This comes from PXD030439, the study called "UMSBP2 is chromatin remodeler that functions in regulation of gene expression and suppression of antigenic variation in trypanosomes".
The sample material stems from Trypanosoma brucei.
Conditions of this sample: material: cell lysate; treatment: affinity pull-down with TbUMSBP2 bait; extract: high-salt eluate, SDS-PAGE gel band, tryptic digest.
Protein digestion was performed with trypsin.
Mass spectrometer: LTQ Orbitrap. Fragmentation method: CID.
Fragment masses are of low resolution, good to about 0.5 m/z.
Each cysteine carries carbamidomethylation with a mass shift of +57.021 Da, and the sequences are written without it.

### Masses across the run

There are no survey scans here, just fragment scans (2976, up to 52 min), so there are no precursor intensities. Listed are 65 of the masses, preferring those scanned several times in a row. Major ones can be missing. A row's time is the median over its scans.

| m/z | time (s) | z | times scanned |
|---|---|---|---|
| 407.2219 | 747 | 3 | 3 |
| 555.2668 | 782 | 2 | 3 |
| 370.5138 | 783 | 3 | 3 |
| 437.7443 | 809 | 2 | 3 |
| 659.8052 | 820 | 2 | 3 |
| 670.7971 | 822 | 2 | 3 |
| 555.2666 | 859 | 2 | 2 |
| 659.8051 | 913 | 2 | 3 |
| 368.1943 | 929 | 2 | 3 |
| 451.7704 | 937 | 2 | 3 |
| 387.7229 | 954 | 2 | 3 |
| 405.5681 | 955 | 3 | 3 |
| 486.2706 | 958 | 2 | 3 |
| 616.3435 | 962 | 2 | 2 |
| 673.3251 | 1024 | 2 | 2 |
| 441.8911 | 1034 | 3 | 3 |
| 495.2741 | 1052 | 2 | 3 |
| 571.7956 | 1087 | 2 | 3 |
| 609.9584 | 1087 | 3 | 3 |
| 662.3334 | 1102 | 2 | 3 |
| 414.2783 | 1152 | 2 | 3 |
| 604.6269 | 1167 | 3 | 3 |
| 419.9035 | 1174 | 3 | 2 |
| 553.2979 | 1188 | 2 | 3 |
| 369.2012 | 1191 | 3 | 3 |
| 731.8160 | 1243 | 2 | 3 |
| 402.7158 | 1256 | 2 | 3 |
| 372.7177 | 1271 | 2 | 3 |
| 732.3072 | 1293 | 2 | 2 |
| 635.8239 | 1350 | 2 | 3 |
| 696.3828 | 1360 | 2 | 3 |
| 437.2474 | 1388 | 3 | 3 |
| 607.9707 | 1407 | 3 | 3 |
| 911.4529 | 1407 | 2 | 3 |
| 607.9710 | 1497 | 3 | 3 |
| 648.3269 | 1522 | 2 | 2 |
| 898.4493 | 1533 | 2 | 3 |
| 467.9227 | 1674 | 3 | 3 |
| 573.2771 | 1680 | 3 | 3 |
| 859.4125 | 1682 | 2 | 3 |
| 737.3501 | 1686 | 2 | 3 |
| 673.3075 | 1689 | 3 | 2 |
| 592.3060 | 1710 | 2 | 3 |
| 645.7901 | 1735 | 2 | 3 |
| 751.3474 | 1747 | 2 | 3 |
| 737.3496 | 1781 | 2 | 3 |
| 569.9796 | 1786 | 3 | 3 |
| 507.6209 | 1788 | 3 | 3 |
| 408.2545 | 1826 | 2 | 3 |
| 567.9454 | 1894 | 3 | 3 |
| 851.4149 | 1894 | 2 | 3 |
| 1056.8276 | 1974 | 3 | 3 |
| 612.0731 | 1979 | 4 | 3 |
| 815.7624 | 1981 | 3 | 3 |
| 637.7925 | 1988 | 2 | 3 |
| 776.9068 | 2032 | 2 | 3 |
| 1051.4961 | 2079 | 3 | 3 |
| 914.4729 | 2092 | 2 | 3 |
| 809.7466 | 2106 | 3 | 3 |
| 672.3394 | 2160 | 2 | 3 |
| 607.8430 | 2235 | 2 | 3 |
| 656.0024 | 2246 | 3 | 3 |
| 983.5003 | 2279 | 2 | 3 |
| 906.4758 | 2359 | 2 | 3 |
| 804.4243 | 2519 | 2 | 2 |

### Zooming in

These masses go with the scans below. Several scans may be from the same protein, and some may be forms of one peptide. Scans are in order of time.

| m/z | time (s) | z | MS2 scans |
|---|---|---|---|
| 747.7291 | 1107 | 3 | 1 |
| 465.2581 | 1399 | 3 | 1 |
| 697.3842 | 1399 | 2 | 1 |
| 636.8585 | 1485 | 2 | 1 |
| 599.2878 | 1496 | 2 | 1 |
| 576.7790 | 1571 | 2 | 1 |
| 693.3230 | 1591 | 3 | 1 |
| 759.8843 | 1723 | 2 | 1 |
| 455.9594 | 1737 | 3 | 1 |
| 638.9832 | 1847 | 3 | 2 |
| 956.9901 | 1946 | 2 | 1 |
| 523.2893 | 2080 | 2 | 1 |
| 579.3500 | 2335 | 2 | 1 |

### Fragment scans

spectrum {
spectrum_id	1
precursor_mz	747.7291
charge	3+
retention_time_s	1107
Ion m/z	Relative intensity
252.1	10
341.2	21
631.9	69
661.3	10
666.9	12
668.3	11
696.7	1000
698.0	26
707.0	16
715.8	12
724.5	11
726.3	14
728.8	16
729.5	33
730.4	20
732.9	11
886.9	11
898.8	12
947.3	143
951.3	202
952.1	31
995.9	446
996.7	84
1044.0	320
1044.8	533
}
Fragment matches: no ion series assigned
Hits: none found

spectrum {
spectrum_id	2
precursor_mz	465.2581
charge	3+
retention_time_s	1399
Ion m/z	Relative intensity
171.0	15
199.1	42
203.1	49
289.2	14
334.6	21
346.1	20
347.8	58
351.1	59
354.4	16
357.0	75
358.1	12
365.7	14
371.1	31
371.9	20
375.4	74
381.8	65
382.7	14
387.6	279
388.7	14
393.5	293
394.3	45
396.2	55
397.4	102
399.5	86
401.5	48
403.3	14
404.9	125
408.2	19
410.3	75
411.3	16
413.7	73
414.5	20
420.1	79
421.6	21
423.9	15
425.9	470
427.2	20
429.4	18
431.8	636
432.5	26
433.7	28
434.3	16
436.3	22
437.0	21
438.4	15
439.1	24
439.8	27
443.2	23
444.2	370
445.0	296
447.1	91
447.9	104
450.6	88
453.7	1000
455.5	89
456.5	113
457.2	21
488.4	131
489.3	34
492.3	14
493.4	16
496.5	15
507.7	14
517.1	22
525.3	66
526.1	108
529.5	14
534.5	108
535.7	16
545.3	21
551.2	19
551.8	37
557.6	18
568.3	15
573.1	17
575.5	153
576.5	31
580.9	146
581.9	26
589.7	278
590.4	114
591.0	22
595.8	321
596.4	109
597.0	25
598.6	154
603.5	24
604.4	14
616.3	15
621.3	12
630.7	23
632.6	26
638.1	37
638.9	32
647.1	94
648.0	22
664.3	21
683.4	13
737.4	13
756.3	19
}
Fragment matches:
* 375.4 = y3 +SLR
* 488.4 = y4 +L
* 575.5 = y5 +S
* 534.5 = y9++
* 598.6 = y10++ +Q
* 399.5 = y10+++
* 647.1 = y11++ +P
* 431.8 = y11+++
* 199.1 = b2 +TP
* 455.5 = b4 +QQ
* 453.7 = b8++
* 404.9 = y7-H2O++
* 489.3 = y4 isotope
* 576.5 = y5 isotope
Hits:
* TPQQINHSLSLR [99%]
Source protein: Pyruvate, phosphate dikinase (Tb11.02.4150, Q385E1)

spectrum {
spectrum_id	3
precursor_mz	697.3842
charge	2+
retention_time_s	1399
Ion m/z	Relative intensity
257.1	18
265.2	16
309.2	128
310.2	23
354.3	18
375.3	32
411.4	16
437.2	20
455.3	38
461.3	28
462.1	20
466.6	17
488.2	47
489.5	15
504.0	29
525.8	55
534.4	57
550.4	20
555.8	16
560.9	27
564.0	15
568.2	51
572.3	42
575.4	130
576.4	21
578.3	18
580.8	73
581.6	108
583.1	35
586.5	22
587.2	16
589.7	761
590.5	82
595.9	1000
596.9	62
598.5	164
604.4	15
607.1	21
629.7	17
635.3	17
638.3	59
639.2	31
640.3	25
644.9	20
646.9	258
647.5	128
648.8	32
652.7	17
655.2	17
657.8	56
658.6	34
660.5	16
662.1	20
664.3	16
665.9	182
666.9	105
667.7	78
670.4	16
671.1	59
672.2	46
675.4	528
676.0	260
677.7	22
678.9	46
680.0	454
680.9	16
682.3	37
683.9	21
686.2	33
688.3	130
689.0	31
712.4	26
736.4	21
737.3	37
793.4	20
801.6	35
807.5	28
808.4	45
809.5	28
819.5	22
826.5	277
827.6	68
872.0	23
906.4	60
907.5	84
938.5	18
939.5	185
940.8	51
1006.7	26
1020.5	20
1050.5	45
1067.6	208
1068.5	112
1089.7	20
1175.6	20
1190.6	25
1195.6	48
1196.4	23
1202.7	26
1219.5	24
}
Same neutral mass as scan 2, at another charge and at about the same time. The peaks in common include that scan's b4, y3, y4, y5, y10++ and y11++.
Fragment matches:
* 375.3 = y3 +SLR
* 488.2 = y4 +L
* 575.4 = y5 +S
* 712.4 = y6 +H
* 826.5 = y7 +N
* 939.5 = y8 +I
* 1067.6 = y9 +Q
* 1195.6 = y10 +Q
* 598.5 = y10++
* 646.9 = y11++ +P
* 455.3 = b4
* 568.2 = b5 +I
* 682.3 = b6 +N
* 819.5 = b7 +H
* 906.4 = b8 +S
* 808.4 = y7-H2O
* 309.2 = b3-H2O
* 688.3 = precursor-H2O++
* 576.4 = y5 isotope
* 827.6 = y7 isotope
* 1068.5 = y9 isotope
* 1196.4 = y10 isotope
Hits:
* TPQQINHSLSLR [99%]
Source protein: Pyruvate, phosphate dikinase (Tb11.02.4150, Q385E1)

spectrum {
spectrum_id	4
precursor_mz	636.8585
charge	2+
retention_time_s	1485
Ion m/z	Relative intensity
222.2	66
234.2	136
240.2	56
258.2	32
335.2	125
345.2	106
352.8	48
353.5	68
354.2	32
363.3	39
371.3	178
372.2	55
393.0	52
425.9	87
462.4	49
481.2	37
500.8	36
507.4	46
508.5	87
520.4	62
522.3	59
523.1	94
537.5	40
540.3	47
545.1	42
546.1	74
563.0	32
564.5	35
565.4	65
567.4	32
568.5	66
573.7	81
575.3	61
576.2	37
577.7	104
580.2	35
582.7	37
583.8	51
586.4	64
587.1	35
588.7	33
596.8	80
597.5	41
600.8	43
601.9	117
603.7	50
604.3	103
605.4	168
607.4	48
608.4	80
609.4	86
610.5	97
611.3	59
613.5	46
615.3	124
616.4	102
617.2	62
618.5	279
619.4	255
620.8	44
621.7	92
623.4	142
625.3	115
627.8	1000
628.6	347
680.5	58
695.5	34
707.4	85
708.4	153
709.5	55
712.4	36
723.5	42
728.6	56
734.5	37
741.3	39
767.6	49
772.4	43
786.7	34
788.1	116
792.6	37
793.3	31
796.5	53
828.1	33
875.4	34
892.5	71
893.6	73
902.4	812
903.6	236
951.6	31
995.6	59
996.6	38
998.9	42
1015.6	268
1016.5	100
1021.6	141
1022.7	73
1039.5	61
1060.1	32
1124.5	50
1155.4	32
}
Fragment matches:
* 234.2 = y2 +SK
* 363.3 = y3 +E
* 462.4 = y4 +V
* 575.3 = y5 +L
* 902.4 = y8 +PTE
* 1015.6 = y9 +L
* 508.5 = y9++
* 258.2 = b2 +EK
* 371.3 = b3 +L
* 1039.5 = b9
* 345.2 = y3-H2O
* 240.2 = b2-H2O
* 354.2 = b3-NH3
* 892.5 = b8-H2O
* 893.6 = b8-NH3
* 1021.6 = b9-H2O
* 627.8 = precursor-H2O++
* 372.2 = b3 isotope
* 903.6 = y8 isotope
* 1016.5 = y9 isotope
Hits:
* EKLPTELVESK [99%]
Source protein: Thimet oligopeptidase A, putative (Tb07.8P12.250, Q57U35)

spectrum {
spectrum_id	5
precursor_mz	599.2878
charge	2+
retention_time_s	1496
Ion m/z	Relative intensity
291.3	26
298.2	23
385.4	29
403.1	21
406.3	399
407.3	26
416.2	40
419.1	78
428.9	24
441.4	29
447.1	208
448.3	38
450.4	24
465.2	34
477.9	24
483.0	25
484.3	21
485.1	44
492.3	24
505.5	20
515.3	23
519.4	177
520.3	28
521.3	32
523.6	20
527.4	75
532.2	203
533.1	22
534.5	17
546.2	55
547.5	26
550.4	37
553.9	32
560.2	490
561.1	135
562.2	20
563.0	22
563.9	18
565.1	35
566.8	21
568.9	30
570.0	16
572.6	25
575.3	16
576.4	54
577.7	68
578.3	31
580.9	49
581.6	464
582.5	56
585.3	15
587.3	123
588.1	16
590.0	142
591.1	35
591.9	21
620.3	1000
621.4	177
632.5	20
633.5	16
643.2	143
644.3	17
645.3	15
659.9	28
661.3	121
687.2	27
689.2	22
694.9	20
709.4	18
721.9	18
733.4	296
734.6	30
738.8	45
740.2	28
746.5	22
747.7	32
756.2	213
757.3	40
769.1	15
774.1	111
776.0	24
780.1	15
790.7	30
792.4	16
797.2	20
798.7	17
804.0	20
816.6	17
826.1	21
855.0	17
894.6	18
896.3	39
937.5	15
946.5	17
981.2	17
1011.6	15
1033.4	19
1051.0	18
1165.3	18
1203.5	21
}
Fragment matches:
* 291.3 = y3 +GSK
* 406.3 = y4 +D
* 519.4 = y5 +I
* 620.3 = y6 +T
* 733.4 = y7 +I
* 465.2 = b4
* 578.3 = b5 +I
* 447.1 = b4-H2O
* 560.2 = b5-H2O
* 661.3 = b6-H2O
* 407.3 = y4 isotope
* 448.3 = b4-H2O isotope
* 520.3 = y5 isotope
* 561.1 = b5-H2O isotope
* 621.4 = y6 isotope
* 734.6 = y7 isotope
Hits:
* EGDYITIDGSK [99%]
Source protein: Pyruvate, phosphate dikinase (Tb11.02.4150, Q385E1)

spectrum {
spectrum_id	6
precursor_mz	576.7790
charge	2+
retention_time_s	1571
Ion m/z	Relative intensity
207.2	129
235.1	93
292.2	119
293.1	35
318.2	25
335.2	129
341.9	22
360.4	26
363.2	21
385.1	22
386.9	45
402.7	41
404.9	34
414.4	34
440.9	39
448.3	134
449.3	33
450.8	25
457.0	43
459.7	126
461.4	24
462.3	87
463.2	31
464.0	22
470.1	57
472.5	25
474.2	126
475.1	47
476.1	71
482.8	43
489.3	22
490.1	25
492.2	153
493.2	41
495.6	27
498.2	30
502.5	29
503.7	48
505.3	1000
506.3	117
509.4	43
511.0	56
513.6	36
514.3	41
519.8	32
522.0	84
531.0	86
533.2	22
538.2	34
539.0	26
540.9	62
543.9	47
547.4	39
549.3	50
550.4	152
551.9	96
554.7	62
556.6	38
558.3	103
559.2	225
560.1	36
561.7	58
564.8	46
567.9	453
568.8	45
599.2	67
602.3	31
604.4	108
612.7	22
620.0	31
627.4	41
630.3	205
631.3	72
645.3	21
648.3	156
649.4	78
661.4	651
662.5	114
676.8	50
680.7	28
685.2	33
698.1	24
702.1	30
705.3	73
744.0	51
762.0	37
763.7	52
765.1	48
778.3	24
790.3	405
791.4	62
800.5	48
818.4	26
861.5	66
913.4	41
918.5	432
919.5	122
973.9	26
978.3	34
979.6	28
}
Fragment matches:
* 335.2 = y2 +CR
* 448.3 = y3 +L
* 505.3 = y4 +G
* 604.4 = y5 +V
* 661.4 = y6 +G
* 790.3 = y7 +E
* 861.5 = y8 +A
* 918.5 = y9 +G
* 459.7 = y9++
* 235.1 = b2 +SF
* 292.2 = b3 +G
* 363.2 = b4 +A
* 492.2 = b5 +E
* 549.3 = b6 +G
* 648.3 = b7 +V
* 705.3 = b8 +G
* 818.4 = b9 +L
* 318.2 = y2-NH3
* 474.2 = b5-H2O
* 630.3 = b7-H2O
* 800.5 = b9-H2O
* 207.2 = a2
* 567.9 = precursor-H2O++
* 449.3 = y3 isotope
* 475.1 = b5-H2O isotope
* 493.2 = b5 isotope
* 506.3 = y4 isotope
* 631.3 = b7-H2O isotope
* 649.4 = b7 isotope
* 662.5 = y6 isotope
* 791.4 = y7 isotope
* 919.5 = y9 isotope
Hits:
* SFGAEGVGLCR [99%]
Source protein: Pyruvate, phosphate dikinase (Tb11.02.4150, Q385E1)

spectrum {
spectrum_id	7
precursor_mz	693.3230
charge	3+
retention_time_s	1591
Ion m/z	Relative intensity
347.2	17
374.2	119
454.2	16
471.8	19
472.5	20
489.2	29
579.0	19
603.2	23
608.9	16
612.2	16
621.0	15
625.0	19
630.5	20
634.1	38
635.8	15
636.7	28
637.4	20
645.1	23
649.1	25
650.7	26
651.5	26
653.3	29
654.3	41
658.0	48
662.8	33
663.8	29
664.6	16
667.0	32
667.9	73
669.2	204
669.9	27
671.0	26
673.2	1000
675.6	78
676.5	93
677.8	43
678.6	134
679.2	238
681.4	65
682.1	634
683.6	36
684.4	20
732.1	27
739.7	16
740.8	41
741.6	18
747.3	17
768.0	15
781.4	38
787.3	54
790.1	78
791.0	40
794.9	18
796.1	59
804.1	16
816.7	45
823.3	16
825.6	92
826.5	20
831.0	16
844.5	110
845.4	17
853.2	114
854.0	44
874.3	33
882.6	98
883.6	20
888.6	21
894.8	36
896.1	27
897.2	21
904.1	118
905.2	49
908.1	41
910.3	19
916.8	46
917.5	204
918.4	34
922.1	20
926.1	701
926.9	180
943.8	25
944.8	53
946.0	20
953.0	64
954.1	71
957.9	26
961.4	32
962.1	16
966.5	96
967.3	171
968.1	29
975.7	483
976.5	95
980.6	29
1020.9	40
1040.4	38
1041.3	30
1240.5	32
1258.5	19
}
Fragment matches: no ion series assigned
Hits: unidentified

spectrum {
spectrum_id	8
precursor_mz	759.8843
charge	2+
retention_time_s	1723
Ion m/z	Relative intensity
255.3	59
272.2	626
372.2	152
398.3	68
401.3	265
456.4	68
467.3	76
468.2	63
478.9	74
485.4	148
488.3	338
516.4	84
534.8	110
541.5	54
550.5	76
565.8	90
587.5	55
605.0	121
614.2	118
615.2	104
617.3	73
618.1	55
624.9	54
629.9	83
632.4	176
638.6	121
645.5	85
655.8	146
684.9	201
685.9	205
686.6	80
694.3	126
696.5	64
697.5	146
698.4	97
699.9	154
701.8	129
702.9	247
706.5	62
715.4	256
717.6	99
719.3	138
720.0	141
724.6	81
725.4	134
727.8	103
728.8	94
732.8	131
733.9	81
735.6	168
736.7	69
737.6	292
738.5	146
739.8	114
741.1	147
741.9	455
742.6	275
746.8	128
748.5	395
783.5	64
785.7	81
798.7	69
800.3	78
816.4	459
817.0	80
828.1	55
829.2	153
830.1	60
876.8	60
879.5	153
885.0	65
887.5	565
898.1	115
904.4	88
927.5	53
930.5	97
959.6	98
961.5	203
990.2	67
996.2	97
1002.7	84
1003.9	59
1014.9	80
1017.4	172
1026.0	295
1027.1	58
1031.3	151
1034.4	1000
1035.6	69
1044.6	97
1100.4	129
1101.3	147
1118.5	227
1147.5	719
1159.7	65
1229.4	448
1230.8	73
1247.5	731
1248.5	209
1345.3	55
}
Fragment matches:
* 272.2 = y2 +PR
* 401.3 = y3 +E
* 488.3 = y4 +S
* 587.5 = y5 +V
* 816.4 = y7 +ND
* 887.5 = y8 +A
* 1034.4 = y9 +F
* 1147.5 = y10 +I
* 702.9 = y13++ +TGV
* 372.2 = b4
* 485.4 = b5 +I
* 632.4 = b6 +F
* 1118.5 = b11
* 1247.5 = b12 +E
* 467.3 = b5-H2O
* 614.2 = b6-H2O
* 800.3 = b8-NH3
* 1035.6 = y9 isotope
* 1248.5 = b12 isotope
Hits:
* NTGVIFANDVSEPR [99%]
Source protein: Nucleolar protein, putative (Tb04.30O21.90, Q583H8)

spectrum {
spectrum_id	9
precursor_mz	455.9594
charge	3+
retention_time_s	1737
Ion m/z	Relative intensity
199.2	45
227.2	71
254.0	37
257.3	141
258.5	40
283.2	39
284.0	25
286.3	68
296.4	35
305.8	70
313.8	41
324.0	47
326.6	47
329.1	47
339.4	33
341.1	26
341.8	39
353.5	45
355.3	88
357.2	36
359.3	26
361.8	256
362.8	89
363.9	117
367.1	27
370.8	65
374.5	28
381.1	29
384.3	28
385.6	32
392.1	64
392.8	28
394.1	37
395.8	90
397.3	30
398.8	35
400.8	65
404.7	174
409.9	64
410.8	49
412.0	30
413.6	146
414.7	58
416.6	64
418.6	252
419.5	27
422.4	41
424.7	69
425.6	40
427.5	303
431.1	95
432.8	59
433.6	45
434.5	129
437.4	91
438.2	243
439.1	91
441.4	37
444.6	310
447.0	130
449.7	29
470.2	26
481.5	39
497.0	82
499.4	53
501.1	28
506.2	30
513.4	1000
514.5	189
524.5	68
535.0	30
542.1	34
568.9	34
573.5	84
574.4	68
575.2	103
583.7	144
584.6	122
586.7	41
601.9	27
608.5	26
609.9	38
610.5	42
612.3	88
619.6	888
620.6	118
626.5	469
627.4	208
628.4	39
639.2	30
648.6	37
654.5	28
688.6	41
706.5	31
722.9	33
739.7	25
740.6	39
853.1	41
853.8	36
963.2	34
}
Fragment matches:
* 513.4 = y4
* 257.3 = y4++
* 626.5 = y5 +L
* 739.7 = y6 +L
* 434.5 = y7++ +K
* 583.7 = y10++ +ALD
* 619.6 = y11++ +A
* 413.6 = y11+++
* 384.3 = b4
* 499.4 = b5 +D
* 740.6 = b7 +KL
* 427.5 = b8++ +L
* 418.6 = b8-H2O++
* 361.8 = b7-H2O++ or y6-NH3++
* 514.5 = y4 isotope
Hits:
* KAALDKLLPIQR [99%]
Source protein: Pyruvate, phosphate dikinase (Tb11.02.4150, Q385E1)

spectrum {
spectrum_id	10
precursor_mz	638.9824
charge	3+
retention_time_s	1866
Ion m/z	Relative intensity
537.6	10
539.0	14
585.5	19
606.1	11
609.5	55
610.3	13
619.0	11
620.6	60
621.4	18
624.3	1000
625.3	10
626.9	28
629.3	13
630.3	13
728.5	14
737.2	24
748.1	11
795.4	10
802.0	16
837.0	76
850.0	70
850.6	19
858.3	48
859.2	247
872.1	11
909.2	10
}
Fragment matches: no ion series assigned
Hits: no peptide assigned

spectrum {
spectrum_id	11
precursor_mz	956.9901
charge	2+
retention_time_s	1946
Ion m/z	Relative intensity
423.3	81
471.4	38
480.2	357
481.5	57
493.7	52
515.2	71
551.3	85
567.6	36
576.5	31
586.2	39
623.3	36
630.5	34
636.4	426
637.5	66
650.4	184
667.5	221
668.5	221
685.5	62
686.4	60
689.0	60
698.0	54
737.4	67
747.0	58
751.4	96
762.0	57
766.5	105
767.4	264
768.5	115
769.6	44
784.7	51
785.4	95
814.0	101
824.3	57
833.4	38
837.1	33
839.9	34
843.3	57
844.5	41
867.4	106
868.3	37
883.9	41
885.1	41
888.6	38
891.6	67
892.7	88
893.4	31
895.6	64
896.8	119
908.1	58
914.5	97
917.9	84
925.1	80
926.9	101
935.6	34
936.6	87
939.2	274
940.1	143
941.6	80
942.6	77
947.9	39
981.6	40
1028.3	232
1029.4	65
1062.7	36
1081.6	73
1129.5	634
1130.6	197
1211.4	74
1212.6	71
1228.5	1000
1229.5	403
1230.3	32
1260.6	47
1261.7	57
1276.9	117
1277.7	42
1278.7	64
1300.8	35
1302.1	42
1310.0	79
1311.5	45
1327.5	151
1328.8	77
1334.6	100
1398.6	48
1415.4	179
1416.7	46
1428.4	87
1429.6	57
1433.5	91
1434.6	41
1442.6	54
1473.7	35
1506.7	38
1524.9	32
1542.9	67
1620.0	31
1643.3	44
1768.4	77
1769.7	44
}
Fragment matches:
* 423.3 = y3 +FEK
* 480.2 = y4 +G
* 636.4 = y6 +GV
* 751.4 = y7 +D
* 914.5 = y8 +Y
* 1028.3 = y9 +N
* 1129.5 = y10 +T
* 1228.5 = y11 +V
* 1327.5 = y12 +V
* 1428.4 = y13 +T
* 586.2 = b6
* 685.5 = b7 +V
* 1334.6 = b13
* 1433.5 = b14 +V
* 1211.4 = y11-NH3
* 667.5 = b7-H2O
* 668.5 = b7-NH3
* 766.5 = b8-H2O
* 767.4 = b8-NH3
* 867.4 = b9-H2O
* 981.6 = b10-H2O
* 1260.6 = b12-NH3
* 1416.7 = b14-NH3
* 1473.7 = b15-NH3
* 637.5 = y6 isotope
* 768.5 = b8-NH3 isotope
* 1029.4 = y9 isotope
* 1130.6 = y10 isotope
* 1212.6 = y11-NH3 isotope
* 1229.5 = y11 isotope
* 1429.6 = y13 isotope
* 1434.6 = b14 isotope
Hits:
* LGVTNTVVTNYDGVGFEK [99%]
Source protein: Nucleolar protein, putative (Tb04.30O21.90, Q583H8)

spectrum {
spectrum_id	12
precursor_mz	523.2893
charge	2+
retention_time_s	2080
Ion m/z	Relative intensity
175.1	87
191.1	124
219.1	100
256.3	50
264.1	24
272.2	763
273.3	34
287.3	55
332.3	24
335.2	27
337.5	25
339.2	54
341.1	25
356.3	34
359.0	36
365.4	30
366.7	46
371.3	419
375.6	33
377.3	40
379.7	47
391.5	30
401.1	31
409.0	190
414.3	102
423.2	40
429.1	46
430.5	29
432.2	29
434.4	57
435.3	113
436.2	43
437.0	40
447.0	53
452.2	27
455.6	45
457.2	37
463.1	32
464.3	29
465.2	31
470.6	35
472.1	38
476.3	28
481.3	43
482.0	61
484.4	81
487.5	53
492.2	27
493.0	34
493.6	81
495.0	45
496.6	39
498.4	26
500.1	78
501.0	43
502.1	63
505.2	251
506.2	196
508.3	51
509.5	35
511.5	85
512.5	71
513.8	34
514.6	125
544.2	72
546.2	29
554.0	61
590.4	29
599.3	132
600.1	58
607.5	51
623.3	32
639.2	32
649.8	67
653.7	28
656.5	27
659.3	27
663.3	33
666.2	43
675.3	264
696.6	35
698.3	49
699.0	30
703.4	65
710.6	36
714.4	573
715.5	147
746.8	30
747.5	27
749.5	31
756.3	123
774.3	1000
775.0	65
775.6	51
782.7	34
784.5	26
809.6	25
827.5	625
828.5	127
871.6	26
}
Fragment matches:
* 175.1 = y1 +R
* 272.2 = y2 +P
* 371.3 = y3 +V
* 484.4 = y4 +L
* 599.3 = y5 +D
* 714.4 = y6 +D
* 827.5 = y7 +I
* 414.3 = y7++
* 219.1 = b2 +AF
* 675.3 = b6
* 774.3 = b7 +V
* 544.2 = b5-H2O
* 191.1 = a2
* 514.6 = precursor-H2O++
* 600.1 = y5 isotope
* 715.5 = y6 isotope
* 828.5 = y7 isotope
Hits:
* AFIDDLVPR [99%]
Source protein: Thimet oligopeptidase A, putative (Tb07.8P12.250, Q57U35)

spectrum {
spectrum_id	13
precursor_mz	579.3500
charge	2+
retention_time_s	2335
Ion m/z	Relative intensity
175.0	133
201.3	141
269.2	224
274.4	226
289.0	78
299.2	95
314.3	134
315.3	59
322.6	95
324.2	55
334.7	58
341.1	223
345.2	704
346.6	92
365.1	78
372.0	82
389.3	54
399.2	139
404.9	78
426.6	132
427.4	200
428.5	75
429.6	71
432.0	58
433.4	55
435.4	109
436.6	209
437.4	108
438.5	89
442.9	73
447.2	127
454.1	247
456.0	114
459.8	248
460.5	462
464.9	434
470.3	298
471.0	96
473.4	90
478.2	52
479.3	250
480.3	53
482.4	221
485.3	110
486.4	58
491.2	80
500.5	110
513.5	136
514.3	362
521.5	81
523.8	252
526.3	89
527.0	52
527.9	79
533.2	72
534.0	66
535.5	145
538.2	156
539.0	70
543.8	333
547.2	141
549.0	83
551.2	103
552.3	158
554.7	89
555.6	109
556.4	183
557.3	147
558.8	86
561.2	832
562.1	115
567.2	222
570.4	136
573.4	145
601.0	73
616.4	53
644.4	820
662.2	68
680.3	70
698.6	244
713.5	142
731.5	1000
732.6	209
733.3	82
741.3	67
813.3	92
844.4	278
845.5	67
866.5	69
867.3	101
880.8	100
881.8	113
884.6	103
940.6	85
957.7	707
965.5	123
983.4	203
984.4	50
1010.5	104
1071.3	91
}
Fragment matches:
* 175.0 = y1 +R
* 274.4 = y2 +V
* 345.2 = y3 +A
* 460.5 = y4 +D
* 573.4 = y5 +I
* 644.4 = y6 +A
* 731.5 = y7 +S
* 844.4 = y8 +L
* 957.7 = y9 +L
* 479.3 = y9++
* 201.3 = b2 +SL
* 314.3 = b3 +L
* 427.4 = b4 +L
* 514.3 = b5 +S
* 698.6 = b7 +AI
* 813.3 = b8 +D
* 884.6 = b9 +A
* 983.4 = b10 +V
* 556.4 = y5-NH3
* 680.3 = b7-H2O
* 866.5 = b9-H2O
* 965.5 = b10-H2O
* 570.4 = precursor-H2O++
* 428.5 = b4 isotope
* 732.6 = y7 isotope
* 845.5 = y8 isotope
* 984.4 = b10 isotope
Hits:
* SLLLSAIDAVR [99%]
Source protein: Nucleolar protein, putative (Tb04.30O21.90, Q583H8)

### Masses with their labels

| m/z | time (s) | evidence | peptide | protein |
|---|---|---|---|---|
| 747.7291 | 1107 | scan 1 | unknown | - |
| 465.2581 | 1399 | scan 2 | TPQQINHSLSLR | Pyruvate, phosphate dikinase (Q385E1) |
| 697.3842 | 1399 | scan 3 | TPQQINHSLSLR | Pyruvate, phosphate dikinase (Q385E1) |
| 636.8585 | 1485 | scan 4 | EKLPTELVESK | Tb07.8P12.250 |
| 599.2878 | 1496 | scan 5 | EGDYITIDGSK | Pyruvate, phosphate dikinase (Q385E1) |
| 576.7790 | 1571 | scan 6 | SFGAEGVGLCR | Pyruvate, phosphate dikinase (Q385E1) |
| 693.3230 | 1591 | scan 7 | unknown | - |
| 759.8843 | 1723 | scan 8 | NTGVIFANDVSEPR | Tb04.30O21.90 |
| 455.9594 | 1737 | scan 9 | KAALDKLLPIQR | Pyruvate, phosphate dikinase (Q385E1) |
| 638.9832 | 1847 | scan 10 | unknown | - |
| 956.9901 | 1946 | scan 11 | LGVTNTVVTNYDGVGFEK | Tb04.30O21.90 |
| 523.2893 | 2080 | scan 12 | AFIDDLVPR | Tb07.8P12.250 |
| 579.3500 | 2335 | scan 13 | SLLLSAIDAVR | Tb04.30O21.90 |

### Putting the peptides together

- Scans 2, 3, 5, 6 and 9: 4 peptides of Pyruvate, phosphate dikinase (Tb11.02.4150, Q385E1). These scans cover residues 292-303, 518-528, 577-587 and 614-625 of its 913 residues.
- Scans 4 and 12: 2 peptides of Thimet oligopeptidase A, putative (Tb07.8P12.250, Q57U35). These scans cover residues 293-301 and 529-539 of its 685 residues.
- Scans 8, 11 and 13: 3 peptides of Nucleolar protein, putative (Tb04.30O21.90, Q583H8). These scans cover residues 280-293, 304-321 and 365-375 of its 525 residues.